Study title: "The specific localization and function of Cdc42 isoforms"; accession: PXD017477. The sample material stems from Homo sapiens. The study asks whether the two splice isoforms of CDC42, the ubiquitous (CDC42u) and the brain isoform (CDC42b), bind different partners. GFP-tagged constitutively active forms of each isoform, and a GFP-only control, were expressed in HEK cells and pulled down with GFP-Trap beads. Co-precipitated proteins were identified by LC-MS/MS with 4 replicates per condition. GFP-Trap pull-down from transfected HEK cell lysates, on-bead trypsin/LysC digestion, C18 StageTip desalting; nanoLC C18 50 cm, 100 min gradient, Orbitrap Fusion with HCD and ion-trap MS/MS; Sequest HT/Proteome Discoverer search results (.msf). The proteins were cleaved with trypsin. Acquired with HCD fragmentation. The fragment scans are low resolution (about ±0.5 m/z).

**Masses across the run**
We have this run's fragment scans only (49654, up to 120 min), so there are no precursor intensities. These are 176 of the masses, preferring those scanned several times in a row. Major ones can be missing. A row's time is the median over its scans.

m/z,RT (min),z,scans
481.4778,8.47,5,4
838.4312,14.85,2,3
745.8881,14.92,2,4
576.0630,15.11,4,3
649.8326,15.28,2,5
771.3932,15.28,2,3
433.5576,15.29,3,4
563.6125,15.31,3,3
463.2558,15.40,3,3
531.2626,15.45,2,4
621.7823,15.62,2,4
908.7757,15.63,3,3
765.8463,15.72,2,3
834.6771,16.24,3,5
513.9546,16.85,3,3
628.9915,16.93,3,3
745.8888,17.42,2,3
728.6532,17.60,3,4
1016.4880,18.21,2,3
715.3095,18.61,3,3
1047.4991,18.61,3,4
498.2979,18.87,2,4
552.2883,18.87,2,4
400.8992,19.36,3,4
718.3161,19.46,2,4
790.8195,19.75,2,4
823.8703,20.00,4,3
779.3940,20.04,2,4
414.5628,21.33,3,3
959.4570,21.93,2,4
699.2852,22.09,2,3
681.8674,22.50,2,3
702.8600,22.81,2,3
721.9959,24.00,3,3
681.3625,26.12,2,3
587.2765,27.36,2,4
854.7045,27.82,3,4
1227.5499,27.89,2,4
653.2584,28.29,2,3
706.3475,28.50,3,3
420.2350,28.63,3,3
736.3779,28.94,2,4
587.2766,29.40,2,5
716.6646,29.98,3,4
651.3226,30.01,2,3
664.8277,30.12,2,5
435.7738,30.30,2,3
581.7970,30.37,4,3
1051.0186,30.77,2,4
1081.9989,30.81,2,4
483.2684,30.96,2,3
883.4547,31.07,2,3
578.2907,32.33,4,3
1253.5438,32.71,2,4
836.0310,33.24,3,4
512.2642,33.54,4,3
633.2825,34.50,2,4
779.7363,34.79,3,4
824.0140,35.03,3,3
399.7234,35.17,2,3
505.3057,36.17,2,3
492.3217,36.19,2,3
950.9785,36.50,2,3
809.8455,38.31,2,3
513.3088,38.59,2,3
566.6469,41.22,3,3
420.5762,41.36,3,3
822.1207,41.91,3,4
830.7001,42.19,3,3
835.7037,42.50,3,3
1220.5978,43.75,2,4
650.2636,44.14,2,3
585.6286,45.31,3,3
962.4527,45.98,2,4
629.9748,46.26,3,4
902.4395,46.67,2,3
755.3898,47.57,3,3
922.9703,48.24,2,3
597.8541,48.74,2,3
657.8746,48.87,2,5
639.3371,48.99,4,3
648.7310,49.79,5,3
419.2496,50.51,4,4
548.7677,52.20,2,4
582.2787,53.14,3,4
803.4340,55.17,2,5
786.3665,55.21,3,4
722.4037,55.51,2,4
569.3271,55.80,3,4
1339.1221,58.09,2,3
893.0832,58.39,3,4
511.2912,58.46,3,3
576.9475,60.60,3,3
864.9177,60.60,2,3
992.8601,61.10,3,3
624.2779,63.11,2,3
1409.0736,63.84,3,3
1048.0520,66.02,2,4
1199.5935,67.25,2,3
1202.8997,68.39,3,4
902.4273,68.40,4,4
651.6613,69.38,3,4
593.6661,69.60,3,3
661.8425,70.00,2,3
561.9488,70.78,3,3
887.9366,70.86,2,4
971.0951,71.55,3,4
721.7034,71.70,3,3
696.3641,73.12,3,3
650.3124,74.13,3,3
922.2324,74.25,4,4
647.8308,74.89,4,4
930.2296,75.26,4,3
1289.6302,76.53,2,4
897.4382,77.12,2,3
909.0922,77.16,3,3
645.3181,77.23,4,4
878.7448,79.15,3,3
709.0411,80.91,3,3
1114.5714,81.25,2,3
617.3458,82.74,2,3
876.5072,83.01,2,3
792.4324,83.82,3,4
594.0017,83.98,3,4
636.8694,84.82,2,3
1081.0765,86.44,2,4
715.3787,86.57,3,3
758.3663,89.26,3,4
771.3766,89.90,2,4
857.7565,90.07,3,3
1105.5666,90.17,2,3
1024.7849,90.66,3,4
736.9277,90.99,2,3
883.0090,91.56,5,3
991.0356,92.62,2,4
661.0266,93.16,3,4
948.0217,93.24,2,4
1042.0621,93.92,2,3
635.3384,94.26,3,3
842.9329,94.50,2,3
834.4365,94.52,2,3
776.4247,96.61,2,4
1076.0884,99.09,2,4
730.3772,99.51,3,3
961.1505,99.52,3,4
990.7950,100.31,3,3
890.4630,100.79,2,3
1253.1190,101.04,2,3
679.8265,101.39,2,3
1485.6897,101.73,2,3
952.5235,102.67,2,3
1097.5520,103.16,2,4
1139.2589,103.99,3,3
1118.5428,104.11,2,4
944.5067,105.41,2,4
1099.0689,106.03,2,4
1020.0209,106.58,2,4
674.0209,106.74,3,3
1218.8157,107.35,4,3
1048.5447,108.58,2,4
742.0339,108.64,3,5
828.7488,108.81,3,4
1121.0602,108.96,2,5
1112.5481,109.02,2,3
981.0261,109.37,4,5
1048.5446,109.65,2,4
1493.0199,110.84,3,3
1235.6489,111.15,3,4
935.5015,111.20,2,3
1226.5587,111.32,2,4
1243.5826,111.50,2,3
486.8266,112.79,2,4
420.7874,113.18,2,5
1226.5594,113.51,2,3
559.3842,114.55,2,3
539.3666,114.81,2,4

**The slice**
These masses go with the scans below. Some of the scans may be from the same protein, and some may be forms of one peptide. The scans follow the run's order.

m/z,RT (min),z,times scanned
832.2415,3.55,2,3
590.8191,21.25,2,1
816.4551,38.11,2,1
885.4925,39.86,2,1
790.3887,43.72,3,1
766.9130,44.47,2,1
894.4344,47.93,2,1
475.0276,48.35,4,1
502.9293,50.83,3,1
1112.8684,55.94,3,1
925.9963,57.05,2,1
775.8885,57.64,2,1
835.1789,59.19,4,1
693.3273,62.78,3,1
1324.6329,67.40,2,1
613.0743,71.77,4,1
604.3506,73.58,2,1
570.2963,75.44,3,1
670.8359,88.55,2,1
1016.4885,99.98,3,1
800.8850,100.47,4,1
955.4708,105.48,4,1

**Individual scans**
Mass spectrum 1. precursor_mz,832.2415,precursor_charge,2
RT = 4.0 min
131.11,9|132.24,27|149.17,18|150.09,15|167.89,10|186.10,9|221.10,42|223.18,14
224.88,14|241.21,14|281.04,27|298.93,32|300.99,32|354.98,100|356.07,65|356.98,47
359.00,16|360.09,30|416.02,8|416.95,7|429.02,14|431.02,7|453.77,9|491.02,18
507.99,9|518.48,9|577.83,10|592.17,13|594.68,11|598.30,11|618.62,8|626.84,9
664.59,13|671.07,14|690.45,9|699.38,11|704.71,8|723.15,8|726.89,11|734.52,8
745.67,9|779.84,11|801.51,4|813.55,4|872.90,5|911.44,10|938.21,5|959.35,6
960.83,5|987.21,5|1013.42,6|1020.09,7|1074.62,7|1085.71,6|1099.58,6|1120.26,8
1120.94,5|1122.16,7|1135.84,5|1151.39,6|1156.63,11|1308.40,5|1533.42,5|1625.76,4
Interpretation: not identified

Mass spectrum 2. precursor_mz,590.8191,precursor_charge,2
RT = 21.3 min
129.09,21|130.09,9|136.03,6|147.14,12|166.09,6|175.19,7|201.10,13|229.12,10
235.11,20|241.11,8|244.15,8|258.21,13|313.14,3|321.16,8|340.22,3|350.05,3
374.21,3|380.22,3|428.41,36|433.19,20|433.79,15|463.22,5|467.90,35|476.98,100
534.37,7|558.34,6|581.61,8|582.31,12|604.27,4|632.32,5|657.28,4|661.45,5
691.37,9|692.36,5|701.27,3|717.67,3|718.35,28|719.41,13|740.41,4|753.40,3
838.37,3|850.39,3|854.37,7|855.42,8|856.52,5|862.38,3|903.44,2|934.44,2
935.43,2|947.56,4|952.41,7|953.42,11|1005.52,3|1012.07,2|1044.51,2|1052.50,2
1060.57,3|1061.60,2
Interpretation: LDPHGGGLLSSK [almost certain]
From: Nipped-B-like protein (NIPBL, Q6KC79)
Labelled peaks: y1-H2O (129.09); y1 (147.14); a2 (201.10); b2 (229.12); y3 (321.16); y9++ (428.41); b4 (463.22); y10-H2O++ (467.90); y10++ (476.98); y11++ (534.37); y6 (604.27); y7 (661.45); y8-NH3 (701.27); y8 (718.35); y8 isotope (719.41); y9-NH3 (838.37); y9 (855.42); y9 isotope (856.52); y10-H2O (934.44); b10 (947.56); y10 (952.41)

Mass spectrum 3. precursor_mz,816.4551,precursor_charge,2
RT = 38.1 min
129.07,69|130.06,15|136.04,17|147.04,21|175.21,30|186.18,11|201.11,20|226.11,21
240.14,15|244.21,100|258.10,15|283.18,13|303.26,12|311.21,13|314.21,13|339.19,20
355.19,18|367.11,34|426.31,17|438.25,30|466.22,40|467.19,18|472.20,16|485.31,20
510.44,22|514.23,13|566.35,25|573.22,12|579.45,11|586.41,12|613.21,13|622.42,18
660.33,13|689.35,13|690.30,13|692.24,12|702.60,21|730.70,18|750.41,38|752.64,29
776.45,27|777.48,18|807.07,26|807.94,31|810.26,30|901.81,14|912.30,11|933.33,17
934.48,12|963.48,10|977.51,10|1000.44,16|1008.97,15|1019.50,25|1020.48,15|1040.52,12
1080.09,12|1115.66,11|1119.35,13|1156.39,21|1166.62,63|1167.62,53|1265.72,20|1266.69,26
Interpretation: ATGHVFQALQYLRK [almost certain]
From: TATA-binding protein-associated factor 172 (BTAF1, O14981)
Labelled peaks: y1-H2O (129.07); immonium Y (136.04); y1 (147.04); y2 (303.26); a4 (339.19); b4 (367.11); a5 (438.25); b5 (466.22); y8++ (510.44); y4 (579.45); b6 (613.21); y5-H2O (689.35); y8 (1019.50); y8 isotope (1020.48); y9 (1166.62); y9 isotope (1167.62); y10 (1265.72)

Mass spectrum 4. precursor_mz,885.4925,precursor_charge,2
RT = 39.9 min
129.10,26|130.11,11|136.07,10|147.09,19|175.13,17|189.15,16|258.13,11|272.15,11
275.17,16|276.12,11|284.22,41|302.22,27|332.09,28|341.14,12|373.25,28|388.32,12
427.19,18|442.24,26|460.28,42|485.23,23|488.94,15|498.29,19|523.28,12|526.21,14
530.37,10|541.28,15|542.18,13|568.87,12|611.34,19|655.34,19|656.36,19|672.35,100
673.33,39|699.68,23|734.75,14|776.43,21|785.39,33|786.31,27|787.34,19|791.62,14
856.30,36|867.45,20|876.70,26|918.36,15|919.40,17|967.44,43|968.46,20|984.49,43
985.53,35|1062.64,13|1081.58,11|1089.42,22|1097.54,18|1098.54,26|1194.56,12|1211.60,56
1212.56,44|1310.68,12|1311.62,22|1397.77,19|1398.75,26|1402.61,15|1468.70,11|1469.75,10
Interpretation: STLASVNIQALPDKGQK [almost certain]
From: Transcription termination factor 2 (TTF2, Q9UNY4)
Labelled peaks: y1-H2O (129.10); y1 (147.09); b2 (189.15); y2-NH3 (258.13); y2 (275.17); b3-H2O (284.22); b3 (302.22); y3 (332.09); b4 (373.25); b5-H2O or y4-H2O (442.24); y4 (460.28); b6-H2O (541.28); b7-H2O or y6-NH3 (655.34); y6 (672.35); y7 (785.39); y15++ (791.62); y8 (856.30); precursor-H2O++ (876.70); b10-H2O or y9-NH3 (967.44); y9 (984.49); b11-NH3 (1081.58); y10 (1097.54); b11 (1098.54); y11 (1211.60); y11 isotope (1212.56); y12 or b13 (1310.68); y13 (1397.77); y14 (1468.70); y14 isotope (1469.75)

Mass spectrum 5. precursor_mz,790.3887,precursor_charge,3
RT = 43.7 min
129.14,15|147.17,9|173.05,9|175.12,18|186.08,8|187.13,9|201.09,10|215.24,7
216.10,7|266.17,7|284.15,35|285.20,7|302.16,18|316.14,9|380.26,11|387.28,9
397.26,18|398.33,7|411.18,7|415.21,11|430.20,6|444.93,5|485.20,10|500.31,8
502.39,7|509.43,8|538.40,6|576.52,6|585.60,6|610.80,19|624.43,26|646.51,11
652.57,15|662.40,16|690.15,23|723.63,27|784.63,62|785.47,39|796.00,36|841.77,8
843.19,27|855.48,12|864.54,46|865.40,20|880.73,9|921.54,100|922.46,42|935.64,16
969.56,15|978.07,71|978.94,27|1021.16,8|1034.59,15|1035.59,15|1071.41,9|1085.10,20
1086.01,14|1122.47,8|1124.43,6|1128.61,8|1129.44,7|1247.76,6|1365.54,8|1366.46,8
Interpretation: LSTLLNHNNDTEEEERLWR [almost certain]
From: Nipped-B-like protein (NIPBL, Q6KC79)
Labelled peaks: a2 (173.05); y1 (175.12); b2 (201.09); b3-H2O (284.15); b3 (302.16); y5++ (380.26); a4 (387.28); b4-H2O (397.26); b4-H2O isotope (398.33); b4 (415.21); y6++ (444.93); y7++ (509.43); y9++ or b6-H2O (624.43); y15+++ (652.57); y16+++ (690.15); precursor-H2O+++ (784.63); y12++ (796.00); y13-H2O++ (855.48); y13++ (864.54); y14++ (921.54); y15++ (978.07); y16++ (1034.59); y17++ (1085.10); b10 (1122.47); y9 (1247.76)

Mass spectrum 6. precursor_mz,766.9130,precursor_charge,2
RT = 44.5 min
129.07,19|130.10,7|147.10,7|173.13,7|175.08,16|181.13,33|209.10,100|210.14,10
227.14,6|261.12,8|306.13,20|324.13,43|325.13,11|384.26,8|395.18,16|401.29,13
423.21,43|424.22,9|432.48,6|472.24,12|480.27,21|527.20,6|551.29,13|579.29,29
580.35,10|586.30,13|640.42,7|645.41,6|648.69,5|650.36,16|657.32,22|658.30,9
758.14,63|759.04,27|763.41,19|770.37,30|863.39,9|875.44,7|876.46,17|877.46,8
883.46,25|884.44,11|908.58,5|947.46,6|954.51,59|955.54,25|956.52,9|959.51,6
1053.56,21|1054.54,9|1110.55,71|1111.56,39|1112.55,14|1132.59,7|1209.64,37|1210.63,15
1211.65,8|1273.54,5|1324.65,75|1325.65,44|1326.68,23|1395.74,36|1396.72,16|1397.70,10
Interpretation: HADVGVALLANAPER [almost certain]
From: Endoplasmic reticulum transmembrane helix translocase (ATP13A1, Q9HD20)
Labelled peaks: y1 (175.08); a2 (181.13); b2 (209.10); b3-H2O (306.13); b3 (324.13); y3-NH3 (384.26); a4 (395.18); y3 (401.29); b4 (423.21); b4 isotope (424.22); y4 (472.24); b5 (480.27); y10++ (527.20); a6 (551.29); b6 (579.29); b6 isotope (580.35); y5 (586.30); y6-NH3 (640.42); b7 (650.36); y6 (657.32); y6 isotope (658.30); precursor-H2O++ (758.14); b8 (763.41); y7 (770.37); b9 (876.46); b9 isotope (877.46); y8 (883.46); y8 isotope (884.44); b10 (947.46); y9 (954.51); y9 isotope (955.54); y10 (1053.56); y10 isotope (1054.54); y11 (1110.55); y11 isotope (1111.56); b12 (1132.59); y12 (1209.64); y12 isotope (1210.63); y13 (1324.65); y13 isotope (1325.65); y14 (1395.74); y14 isotope (1396.72)

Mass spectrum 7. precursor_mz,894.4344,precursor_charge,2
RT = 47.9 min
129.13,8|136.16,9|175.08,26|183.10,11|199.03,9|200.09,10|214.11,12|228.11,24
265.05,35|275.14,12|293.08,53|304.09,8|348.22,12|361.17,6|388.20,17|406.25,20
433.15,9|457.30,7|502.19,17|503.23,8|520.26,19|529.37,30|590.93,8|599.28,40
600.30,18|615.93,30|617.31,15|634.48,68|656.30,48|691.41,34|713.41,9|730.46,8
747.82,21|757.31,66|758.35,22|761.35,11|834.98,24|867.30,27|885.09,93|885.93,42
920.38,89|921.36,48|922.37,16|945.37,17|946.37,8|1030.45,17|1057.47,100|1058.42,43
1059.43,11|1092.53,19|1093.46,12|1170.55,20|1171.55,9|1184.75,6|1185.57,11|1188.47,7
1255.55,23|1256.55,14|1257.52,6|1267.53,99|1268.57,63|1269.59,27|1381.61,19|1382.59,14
Interpretation: EYLNPLHYTGPPTER selected as M+1 [highly likely]
From: TATA-binding protein-associated factor 172 (BTAF1, O14981)
Labelled peaks: immonium Y (136.16); y1 (175.08); a2 (265.05); b2-H2O (275.14); b2 (293.08); y2 (304.09); b3-H2O or y3-NH3 (388.20); b3 (406.25); y4 or b4-H2O (502.19); b4 (520.26); y9++ (529.37); y5 (599.28); b5 (617.31); y11++ (634.48); y6 (656.30); y12++ (691.41); b6-NH3 (713.41); b6 (730.46); y13++ (747.82); y7 (757.31); y7 isotope (758.35); b7 (867.30); precursor-H2O++ (885.09); y8 (920.38); y8 isotope (921.36); b8 (1030.45); y9 (1057.47); y9 isotope (1058.42); y10 or b10-H2O (1170.55); b10 (1188.47); y11 (1267.53); y11 isotope (1268.57); y12 (1381.61)

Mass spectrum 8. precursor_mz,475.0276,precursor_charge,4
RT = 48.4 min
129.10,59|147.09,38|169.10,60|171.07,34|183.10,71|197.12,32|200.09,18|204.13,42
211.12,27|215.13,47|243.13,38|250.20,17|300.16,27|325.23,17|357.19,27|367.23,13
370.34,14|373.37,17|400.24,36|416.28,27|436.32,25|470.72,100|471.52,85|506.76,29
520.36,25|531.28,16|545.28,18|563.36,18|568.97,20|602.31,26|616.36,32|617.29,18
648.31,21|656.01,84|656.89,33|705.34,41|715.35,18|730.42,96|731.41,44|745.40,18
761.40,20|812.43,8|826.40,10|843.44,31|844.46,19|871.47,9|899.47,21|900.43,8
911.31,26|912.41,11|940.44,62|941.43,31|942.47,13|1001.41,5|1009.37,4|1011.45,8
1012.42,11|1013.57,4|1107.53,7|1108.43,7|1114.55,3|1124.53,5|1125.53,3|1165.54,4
Interpretation: LENYKIPVPINAELRK [almost certain]
From: TATA-binding protein-associated factor 172 (BTAF1, O14981)
Labelled peaks: y1-H2O (129.10); y1 (147.09); a2 (215.13); b2 (243.13); b3 (357.19); y3 (416.28); y9++ or b4 (520.36); y4 (545.28); y10++ (568.97); y5 (616.36); b5 (648.31); y6 (730.42); y6 isotope (731.41); b6 (761.40); y7-NH3 (826.40); y7 (843.44); y7 isotope (844.46); y8 (940.44); y8 isotope (941.43)

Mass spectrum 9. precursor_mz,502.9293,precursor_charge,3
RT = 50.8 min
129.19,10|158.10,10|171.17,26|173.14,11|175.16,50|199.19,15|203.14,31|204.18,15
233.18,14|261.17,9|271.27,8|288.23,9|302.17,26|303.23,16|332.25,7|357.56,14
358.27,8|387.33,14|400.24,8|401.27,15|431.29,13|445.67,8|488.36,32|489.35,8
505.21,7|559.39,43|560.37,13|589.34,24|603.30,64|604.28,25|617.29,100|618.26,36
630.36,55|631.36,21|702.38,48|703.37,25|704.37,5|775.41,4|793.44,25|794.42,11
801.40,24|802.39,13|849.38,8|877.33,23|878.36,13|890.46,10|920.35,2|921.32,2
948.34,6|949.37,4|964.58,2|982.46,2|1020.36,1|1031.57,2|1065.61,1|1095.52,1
Interpretation: REDCLPYAATVLR [highly likely]
From: Tubulin-specific chaperone D (TBCD, Q9BTW9)
Labelled peaks: a1 (129.19); y1-NH3 (158.10); y1 (175.16); y2 (288.23); b6++ (357.56); y3 (387.33); b3 (401.27); y8++ (445.67); y4 (488.36); y4 isotope (489.35); y5 (559.39); y5 isotope (560.37); a5 (589.34); b5 (617.29); b5 isotope (618.26); y6 (630.36); y6 isotope (631.36); y7-H2O (775.41); y7 (793.44); y7 isotope (794.42); b7 (877.33); b7 isotope (878.36); y8 (890.46); b8 (948.34); b8 isotope (949.37)

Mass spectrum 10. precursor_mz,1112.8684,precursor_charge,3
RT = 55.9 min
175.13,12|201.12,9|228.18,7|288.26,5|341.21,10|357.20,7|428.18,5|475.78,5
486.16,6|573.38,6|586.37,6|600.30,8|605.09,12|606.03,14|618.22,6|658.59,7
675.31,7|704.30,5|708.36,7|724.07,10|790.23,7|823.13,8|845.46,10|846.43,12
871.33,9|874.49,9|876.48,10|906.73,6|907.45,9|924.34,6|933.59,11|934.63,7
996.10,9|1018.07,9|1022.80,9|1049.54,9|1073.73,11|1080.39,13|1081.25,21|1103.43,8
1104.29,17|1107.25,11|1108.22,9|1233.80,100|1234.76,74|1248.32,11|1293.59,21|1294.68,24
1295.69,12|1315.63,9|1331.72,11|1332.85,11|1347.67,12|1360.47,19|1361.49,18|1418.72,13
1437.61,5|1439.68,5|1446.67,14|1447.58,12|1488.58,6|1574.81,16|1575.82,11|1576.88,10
Interpretation: AESSAGDGPVPYSQGSSSLIMPRPNSVAATSSTK [highly likely]
From: Protein TANC1 (TANC1, Q9C0D5)
Labelled peaks: b2 (201.12); b3 (288.26); b4-H2O (357.20); b5-H2O (428.18); b7-H2O (600.30); b7 (618.22); b8 (675.31); y14++ (724.07); y24+++ (823.13); b10 (871.33); y27+++ (907.45); y18++ (924.34); y20++ (996.10); precursor-H2O+++ (1107.25); y24++ (1233.80); y13 (1315.63); y26++ (1331.72); y27++ (1360.47); y14 (1446.67); y14 isotope (1447.58)

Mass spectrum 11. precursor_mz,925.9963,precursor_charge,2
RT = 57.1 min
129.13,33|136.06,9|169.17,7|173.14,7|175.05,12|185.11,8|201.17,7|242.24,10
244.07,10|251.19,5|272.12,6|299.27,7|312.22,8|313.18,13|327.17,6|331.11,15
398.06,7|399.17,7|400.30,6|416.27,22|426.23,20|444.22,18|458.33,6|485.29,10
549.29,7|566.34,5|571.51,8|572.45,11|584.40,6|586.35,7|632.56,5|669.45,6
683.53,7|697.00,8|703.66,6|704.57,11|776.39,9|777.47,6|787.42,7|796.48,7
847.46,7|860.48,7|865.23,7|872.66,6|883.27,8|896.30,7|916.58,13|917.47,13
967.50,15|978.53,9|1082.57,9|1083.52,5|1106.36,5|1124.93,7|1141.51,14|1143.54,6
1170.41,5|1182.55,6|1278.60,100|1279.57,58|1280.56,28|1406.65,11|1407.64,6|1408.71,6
Interpretation: ATTGLKPVDSGCVAYVLR selected as M+1 [highly likely]
From: Endoplasmic reticulum transmembrane helix translocase (ATP13A1, Q9HD20)
Labelled peaks: immonium Y (136.06); b2 (173.14); y1 (175.05); b4-H2O (313.18); b4 (331.11); a5 (416.27); b5-H2O (426.23); b5 (444.22); b6 (572.45); b7 (669.45); precursor-H2O++ (916.58); y9 (967.50); y10 (1082.57); y10 isotope (1083.52); y12 (1278.60); y12 isotope (1279.57); y13 (1406.65); y13 isotope (1407.64)

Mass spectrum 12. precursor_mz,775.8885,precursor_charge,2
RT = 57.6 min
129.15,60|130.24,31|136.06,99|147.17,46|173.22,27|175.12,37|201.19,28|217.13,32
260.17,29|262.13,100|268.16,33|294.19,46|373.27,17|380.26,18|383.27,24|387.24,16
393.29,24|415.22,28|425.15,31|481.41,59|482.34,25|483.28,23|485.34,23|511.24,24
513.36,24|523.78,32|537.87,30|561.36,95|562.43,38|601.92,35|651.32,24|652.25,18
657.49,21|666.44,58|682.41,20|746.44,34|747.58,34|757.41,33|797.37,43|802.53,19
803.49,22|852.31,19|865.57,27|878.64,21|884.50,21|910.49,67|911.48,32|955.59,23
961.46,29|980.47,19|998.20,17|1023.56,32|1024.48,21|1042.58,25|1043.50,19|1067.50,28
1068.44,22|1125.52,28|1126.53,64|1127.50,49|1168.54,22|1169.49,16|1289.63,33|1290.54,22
Interpretation: FNYCILDEGHVIK [highly likely]
From: TATA-binding protein-associated factor 172 (BTAF1, O14981)
Labelled peaks: y1-H2O (129.15); immonium Y (136.06); y1 (147.17); y2 (260.17); b2 (262.13); b3 (425.15); b4-NH3 (511.24); y6 (682.41); y7 (797.37); b7-NH3 (852.31); y8 (910.49); y8 isotope (911.48); b8-H2O (980.47); y9 (1023.56); y9 isotope (1024.48); y10 (1126.53); y10 isotope (1127.50); y11 (1289.63); y11 isotope (1290.54)

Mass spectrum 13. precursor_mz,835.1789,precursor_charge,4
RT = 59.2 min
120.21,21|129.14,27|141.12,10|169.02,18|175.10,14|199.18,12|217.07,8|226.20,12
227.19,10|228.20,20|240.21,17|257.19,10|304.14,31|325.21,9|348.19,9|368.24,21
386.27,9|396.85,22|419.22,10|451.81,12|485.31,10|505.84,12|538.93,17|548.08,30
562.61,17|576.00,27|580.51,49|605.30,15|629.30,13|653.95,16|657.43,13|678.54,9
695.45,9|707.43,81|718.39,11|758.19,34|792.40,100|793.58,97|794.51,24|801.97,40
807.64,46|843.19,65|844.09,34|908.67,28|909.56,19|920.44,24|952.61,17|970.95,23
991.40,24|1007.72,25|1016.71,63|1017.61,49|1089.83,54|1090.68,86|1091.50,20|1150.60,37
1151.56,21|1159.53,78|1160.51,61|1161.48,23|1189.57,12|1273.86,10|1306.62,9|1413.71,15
Interpretation: KEKPLIQHPIDSQVAMSEFPAAQPLYDER [almost certain]
From: Protein diaphanous homolog 2 (DIAPH2, O60879)
Labelled peaks: immonium F (120.21); y1 (175.10); b2-H2O (240.21); y2 (304.14); y5++ (348.19); b3-H2O (368.24); b3 (386.27); y6++ (396.85); y3 or b7++ (419.22); b14+++ (538.93); b15+++ (562.61); y10++ (580.51); y11++ (653.95); y5 (695.45); y12++ (718.39); b13++ (758.19); y6 (792.40); b14++ (807.64); b15++ (843.19); b16++ (908.67); y7 (920.44); y8 (991.40); b18-H2O++ (1007.72); b18++ (1016.71); b19++ (1089.83); y10 (1159.53); y10 isotope (1160.51); b23++ (1273.86); y11 (1306.62)

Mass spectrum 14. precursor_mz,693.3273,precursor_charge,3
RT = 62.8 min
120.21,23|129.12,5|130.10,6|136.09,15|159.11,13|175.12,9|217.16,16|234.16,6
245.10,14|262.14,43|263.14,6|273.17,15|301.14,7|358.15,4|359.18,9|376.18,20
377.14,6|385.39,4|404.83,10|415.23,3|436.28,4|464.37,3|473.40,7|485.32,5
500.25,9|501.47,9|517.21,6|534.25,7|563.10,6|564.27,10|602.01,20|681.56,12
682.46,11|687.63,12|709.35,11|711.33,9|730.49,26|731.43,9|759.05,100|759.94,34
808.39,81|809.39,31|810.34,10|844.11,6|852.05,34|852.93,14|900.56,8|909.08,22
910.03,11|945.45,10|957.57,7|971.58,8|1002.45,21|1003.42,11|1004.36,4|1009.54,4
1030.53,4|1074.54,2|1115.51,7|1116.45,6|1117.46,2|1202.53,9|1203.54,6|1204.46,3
Interpretation: FNNWGGSLSLGHPFGATGCR [highly likely]
From: Trifunctional enzyme subunit beta, mitochondrial (HADHB, P55084)
Labelled peaks: immonium F (120.21); immonium W (159.11); y1 (175.12); a2 (234.16); b2-NH3 (245.10); b2 (262.14); b3-H2O (358.15); b3-NH3 (359.18); b3 (376.18); b3 isotope (377.14); y8++ (404.83); y4 (436.28); y9++ (473.40); a4 (534.25); y6 (564.27); y12++ (602.01); precursor-H2O+++ (687.63); y7 (711.33); y15++ (730.49); y16++ (759.05); y8 (808.39); y8 isotope (809.39); y17++ (852.05); y18++ (909.08); y9 (945.45); y10 (1002.45); y10 isotope (1003.42); y12 (1202.53); y12 isotope (1203.54)

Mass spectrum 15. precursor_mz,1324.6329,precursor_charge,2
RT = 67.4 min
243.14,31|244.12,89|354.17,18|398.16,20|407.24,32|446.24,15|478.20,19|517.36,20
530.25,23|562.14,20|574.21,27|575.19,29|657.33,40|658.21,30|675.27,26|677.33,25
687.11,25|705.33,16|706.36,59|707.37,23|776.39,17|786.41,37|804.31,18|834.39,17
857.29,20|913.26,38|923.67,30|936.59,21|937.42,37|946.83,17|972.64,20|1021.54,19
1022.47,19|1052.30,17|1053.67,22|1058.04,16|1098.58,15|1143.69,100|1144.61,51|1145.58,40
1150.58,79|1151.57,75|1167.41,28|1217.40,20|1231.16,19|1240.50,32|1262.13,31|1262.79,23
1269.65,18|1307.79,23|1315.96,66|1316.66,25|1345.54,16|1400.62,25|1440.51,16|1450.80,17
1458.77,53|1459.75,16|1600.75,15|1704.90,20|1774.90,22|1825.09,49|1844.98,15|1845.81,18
Interpretation: EGGQYGLVAACAAGGQGHAMIVEAYPK [highly likely]
From: Trifunctional enzyme subunit beta, mitochondrial (HADHB, P55084)
Labelled peaks: y2 or b3 (244.12); b4-H2O (354.17); y3 (407.24); y4 (478.20); b5-H2O (517.36); b6-H2O (574.21); b6-NH3 (575.19); a7 (677.33); b7-H2O (687.11); b7 (705.33); y6 (706.36); y6 isotope (707.37); a8 (776.39); b8-H2O (786.41); b8 (804.31); b9-H2O (857.29); y20++ (972.64); y9 (1021.54); precursor-H2O++ (1315.96); y13 (1400.62); y19 (1844.98); y19 isotope (1845.81)

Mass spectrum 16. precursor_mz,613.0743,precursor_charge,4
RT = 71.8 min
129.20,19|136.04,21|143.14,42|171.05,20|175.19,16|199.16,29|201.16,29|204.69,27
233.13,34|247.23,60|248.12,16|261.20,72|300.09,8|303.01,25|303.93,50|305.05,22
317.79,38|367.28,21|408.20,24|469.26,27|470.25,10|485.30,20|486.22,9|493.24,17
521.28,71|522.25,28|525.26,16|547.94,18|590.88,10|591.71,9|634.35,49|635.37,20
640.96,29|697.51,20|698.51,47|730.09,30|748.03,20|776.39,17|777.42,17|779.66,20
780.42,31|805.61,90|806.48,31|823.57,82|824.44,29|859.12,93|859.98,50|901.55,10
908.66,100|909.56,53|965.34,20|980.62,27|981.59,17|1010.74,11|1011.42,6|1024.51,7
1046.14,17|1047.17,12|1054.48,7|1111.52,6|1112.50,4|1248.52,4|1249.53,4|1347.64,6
Interpretation: RHNLIVASYDVVRNDIDFFR [almost certain]
From: TATA-binding protein-associated factor 172 (BTAF1, O14981)
Labelled peaks: a1 (129.20); immonium Y (136.04); y1 (175.19); b3++ (204.69); b4++ (261.20); b5++ (317.79); b6++ (367.28); b3 (408.20); y3 (469.26); y3 isotope (470.25); a4 (493.24); b4 (521.28); b4 isotope (522.25); b5 (634.35); b5 isotope (635.37); y10++ (640.96); y5 (697.51); y11++ (698.51); a7 (776.39); y13++ (823.57); y14++ (859.12); y15++ (908.66); y16++ (965.34); b9 (1054.48)

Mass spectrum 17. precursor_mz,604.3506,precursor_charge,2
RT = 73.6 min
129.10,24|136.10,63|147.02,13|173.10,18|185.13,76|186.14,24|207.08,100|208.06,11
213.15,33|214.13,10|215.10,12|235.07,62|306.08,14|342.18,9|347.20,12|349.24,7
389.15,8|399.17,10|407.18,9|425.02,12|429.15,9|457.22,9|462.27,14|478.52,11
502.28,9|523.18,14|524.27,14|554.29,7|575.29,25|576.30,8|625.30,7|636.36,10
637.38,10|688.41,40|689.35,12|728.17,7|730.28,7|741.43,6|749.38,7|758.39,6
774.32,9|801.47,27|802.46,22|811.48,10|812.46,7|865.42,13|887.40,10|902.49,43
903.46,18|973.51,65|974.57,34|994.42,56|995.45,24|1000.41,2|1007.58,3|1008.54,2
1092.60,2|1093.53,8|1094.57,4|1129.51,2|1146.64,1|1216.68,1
Interpretation: AYATLILDSIK [almost certain]
From: Sacsin (SACS, Q9NZJ4)
Labelled peaks: y1-H2O (129.10); immonium Y (136.10); y1 (147.02); a2 (207.08); b2 (235.07); b3 (306.08); y3 (347.20); b4-H2O (389.15); b4 (407.18); y4 (462.27); b5-H2O (502.28); y5 (575.29); y5 isotope (576.30); y6 (688.41); y6 isotope (689.35); y7 (801.47); y8 (902.49); y8 isotope (903.46); y9 (973.51); y9 isotope (974.57)

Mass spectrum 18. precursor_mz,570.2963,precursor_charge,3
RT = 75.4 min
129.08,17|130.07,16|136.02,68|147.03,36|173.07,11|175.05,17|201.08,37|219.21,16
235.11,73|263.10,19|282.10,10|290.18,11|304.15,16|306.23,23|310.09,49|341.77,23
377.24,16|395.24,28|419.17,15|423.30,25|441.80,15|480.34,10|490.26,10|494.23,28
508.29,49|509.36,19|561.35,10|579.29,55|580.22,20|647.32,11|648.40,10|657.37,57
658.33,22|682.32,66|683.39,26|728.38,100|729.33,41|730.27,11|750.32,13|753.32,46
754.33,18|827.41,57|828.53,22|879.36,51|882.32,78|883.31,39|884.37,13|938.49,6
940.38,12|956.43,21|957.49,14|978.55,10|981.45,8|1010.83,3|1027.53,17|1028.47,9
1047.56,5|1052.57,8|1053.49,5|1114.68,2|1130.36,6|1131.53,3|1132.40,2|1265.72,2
Interpretation: HGSILACAEVAYALYK [highly likely]
From: Tubulin-specific chaperone D (TBCD, Q9BTW9)
Labelled peaks: y1-H2O (129.08); immonium Y (136.02); y1 (147.03); b3 (282.10); b6++ (290.18); y2 (310.09); b7++ (341.77); b8++ or b4-H2O (377.24); b4 (395.24); y3 (423.30); b9++ (441.80); b5-H2O (490.26); y4 (494.23); b5 (508.29); b5 isotope (509.36); b6-H2O (561.35); b6 (579.29); b6 isotope (580.22); y5 (657.37); y5 isotope (658.33); b7 (682.32); b7 isotope (683.39); y6 (728.38); y6 isotope (729.33); b8 (753.32); b8 isotope (754.33); y7 (827.41); y7 isotope (828.53); b9 (882.32); b9 isotope (883.31); y8-H2O (938.49); y8 (956.43); y8 isotope (957.49); b10 (981.45); y9 (1027.53); y9 isotope (1028.47); b11 (1052.57); b11 isotope (1053.49); y10 (1130.36); y10 isotope (1131.53)

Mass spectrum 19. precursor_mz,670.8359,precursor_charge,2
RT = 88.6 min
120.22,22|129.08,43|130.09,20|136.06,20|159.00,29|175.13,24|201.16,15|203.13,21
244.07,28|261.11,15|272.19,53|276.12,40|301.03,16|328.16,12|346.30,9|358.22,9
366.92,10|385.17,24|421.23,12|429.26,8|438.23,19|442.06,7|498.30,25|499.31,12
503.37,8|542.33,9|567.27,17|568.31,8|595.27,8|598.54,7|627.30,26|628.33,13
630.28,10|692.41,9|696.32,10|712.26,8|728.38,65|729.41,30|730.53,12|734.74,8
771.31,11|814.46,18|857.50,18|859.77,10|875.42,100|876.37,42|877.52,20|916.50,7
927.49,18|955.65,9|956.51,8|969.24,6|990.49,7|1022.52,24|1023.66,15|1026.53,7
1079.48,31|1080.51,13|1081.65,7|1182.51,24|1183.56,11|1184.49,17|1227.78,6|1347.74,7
Interpretation: ASCGFFTELLPR [highly likely]
From: Importin-13 (IPO13, O94829)
Labelled peaks: b2 (159.00); y1 (175.13); b3-H2O (244.07); y2 (272.19); b4-H2O (301.03); y3 (385.17); y7-H2O++ (429.26); y7++ or a5 (438.23); y4 (498.30); b6-H2O (595.27); y5 (627.30); y5 isotope (628.33); y6 (728.38); y6 isotope (729.41); y7 (875.42); y7 isotope (876.37); y8 (1022.52); y8 isotope (1023.66); y9 (1079.48); y9 isotope (1080.51); y10 (1182.51); y10 isotope (1183.56)

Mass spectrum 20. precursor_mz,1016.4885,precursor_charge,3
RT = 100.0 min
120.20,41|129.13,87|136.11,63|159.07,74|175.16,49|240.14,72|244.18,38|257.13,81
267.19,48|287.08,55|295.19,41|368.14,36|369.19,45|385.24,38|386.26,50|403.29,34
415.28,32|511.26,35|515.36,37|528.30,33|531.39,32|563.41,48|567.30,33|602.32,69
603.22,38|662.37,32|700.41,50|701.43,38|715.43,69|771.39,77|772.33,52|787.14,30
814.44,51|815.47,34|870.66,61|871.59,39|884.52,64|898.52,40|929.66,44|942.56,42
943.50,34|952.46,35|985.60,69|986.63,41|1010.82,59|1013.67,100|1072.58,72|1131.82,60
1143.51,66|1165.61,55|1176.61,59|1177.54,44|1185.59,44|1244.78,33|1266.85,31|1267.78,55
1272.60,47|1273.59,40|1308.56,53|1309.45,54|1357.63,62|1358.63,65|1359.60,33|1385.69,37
Interpretation: KADSIFTEEGETPAWLEQMIAHTTWR [almost certain]
From: Negative elongation factor C/D (NELFCD, Q8IXH7)
Labelled peaks: immonium F (120.20); immonium W (159.07); y1 (175.16); a3 (287.08); b9++ (511.26); b5 (515.36); y4 (563.41); b6 (662.37); y5 (700.41); y6 (771.39); y14++ (870.66); y7 (884.52); y16++ (985.60); precursor-H2O+++ (1010.82); y9 (1143.51); y10 (1272.60); y10 isotope (1273.59); b12 (1308.56); b12 isotope (1309.45); y11 (1385.69)

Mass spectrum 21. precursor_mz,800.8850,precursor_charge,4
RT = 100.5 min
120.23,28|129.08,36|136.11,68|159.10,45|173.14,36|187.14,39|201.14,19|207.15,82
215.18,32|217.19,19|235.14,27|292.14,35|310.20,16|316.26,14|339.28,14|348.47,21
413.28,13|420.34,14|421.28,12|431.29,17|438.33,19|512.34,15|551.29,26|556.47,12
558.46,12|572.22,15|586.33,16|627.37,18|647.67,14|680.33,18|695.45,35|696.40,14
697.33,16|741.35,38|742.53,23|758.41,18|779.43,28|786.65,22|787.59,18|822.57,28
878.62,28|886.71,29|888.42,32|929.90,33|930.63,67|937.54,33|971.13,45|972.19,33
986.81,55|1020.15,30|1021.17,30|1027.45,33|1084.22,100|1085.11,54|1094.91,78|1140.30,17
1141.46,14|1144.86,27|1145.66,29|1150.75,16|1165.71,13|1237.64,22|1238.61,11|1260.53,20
Interpretation: RNLQDNFQEDPIQMSMIIYSCLKEER [highly likely]
From: Signal transducer and activator of transcription 1-alpha/beta (STAT1, P42224)
Labelled peaks: immonium F (120.23); a1 (129.08); immonium Y (136.11); y3++ (217.19); b4 (512.34); b5 (627.37); b6 (741.35); b6 isotope (742.53); b7 (888.42); y16++ (971.13); y8 (1027.45); b9 (1145.66); b10 (1260.53)

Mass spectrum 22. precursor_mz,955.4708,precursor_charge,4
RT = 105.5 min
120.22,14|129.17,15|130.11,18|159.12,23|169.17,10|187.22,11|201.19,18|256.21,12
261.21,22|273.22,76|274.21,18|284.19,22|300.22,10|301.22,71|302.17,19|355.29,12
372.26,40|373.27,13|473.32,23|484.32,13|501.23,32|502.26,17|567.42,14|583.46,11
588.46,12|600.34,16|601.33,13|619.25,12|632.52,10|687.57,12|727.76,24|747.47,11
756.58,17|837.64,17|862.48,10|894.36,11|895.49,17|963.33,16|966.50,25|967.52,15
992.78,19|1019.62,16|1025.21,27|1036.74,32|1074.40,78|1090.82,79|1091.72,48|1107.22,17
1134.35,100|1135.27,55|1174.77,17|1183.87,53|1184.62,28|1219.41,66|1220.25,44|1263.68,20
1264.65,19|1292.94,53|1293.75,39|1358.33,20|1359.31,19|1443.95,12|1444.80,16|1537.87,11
Interpretation: NWAEVFGEGNMFAVSPVSTFQKEPHGWVVDLVNK [almost certain]
From: Ubiquitin carboxyl-terminal hydrolase 24 (USP24, Q9UPU5)
Labelled peaks: immonium F (120.22); y1-H2O (129.17); y1-NH3 (130.11); immonium W (159.12); y2 (261.21); a2 (273.22); b2-NH3 (284.19); b2 (301.22); b3 (372.26); b3 isotope (373.27); y4 (473.32); b4 (501.23); y5 (588.46); b5 (600.34); y11++ (632.52); y6 (687.57); b6 (747.47); y20+++ (756.58); y23+++ (862.48); y17++ (992.78); y28+++ (1025.21); y19++ (1090.82); y30+++ (1107.22); y20++ (1134.35); y21-H2O++ (1174.77); y21++ (1183.87); y22++ (1219.41); y11 (1263.68); y11 isotope (1264.65); y23++ (1292.94); y24++ (1358.33); y26++ (1443.95)

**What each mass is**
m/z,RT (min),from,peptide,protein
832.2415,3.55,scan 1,unlabelled,-
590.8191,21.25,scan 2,LDPHGGGLLSSK,NIPBL
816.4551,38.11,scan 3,ATGHVFQALQYLRK,BTAF1
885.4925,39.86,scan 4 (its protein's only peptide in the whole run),STLASVNIQALPDKGQK,TTF2 (rests on one peptide)
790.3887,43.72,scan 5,LSTLLNHNNDTEEEERLWR,NIPBL
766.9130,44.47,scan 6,HADVGVALLANAPER,ATP13A1
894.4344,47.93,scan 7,EYLNPLHYTGPPTER selected as M+1,BTAF1
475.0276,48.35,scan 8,LENYKIPVPINAELRK,BTAF1
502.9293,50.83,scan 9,REDCLPYAATVLR,TBCD
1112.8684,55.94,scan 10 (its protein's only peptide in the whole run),AESSAGDGPVPYSQGSSSLIMPRPNSVAATSSTK,TANC1 (rests on one peptide)
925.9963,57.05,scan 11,ATTGLKPVDSGCVAYVLR selected as M+1,ATP13A1
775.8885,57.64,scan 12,FNYCILDEGHVIK,BTAF1
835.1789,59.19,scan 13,KEKPLIQHPIDSQVAMSEFPAAQPLYDER,DIAPH2
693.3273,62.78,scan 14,FNNWGGSLSLGHPFGATGCR,HADHB
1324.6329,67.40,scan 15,EGGQYGLVAACAAGGQGHAMIVEAYPK,HADHB
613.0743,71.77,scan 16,RHNLIVASYDVVRNDIDFFR,BTAF1
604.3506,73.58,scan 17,AYATLILDSIK,SACS
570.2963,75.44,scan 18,HGSILACAEVAYALYK,TBCD
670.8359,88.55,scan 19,ASCGFFTELLPR,IPO13
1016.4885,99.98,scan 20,KADSIFTEEGETPAWLEQMIAHTTWR,NELFCD
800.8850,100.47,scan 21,RNLQDNFQEDPIQMSMIIYSCLKEER,STAT1
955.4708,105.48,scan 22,NWAEVFGEGNMFAVSPVSTFQKEPHGWVVDLVNK,USP24

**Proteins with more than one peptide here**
- Scans 2 and 5: 2 peptides of Nipped-B-like protein (NIPBL, Q6KC79). These scans cover residues 1279-1297 and 1358-1369 of its 2804 residues.
- Scans 3, 7, 8, 12 and 16: 5 peptides of TATA-binding protein-associated factor 172 (BTAF1, O14981). These scans cover residues 1253-1268, 1352-1366, 1375-1394, 1398-1410 and 1564-1577 of its 1849 residues.
- Scans 6 and 11: 2 peptides of Endoplasmic reticulum transmembrane helix translocase (ATP13A1, Q9HD20). These scans cover residues 399-416 and 874-888 of its 1204 residues.
- Scans 9 and 18: 2 peptides of Tubulin-specific chaperone D (TBCD, Q9BTW9). These scans cover residues 266-278 and 619-634 of its 1192 residues.
- Scans 14 and 15: 2 peptides of Trifunctional enzyme subunit beta, mitochondrial (HADHB, P55084). These scans cover residues 417-436 and 448-474 of its 474 residues.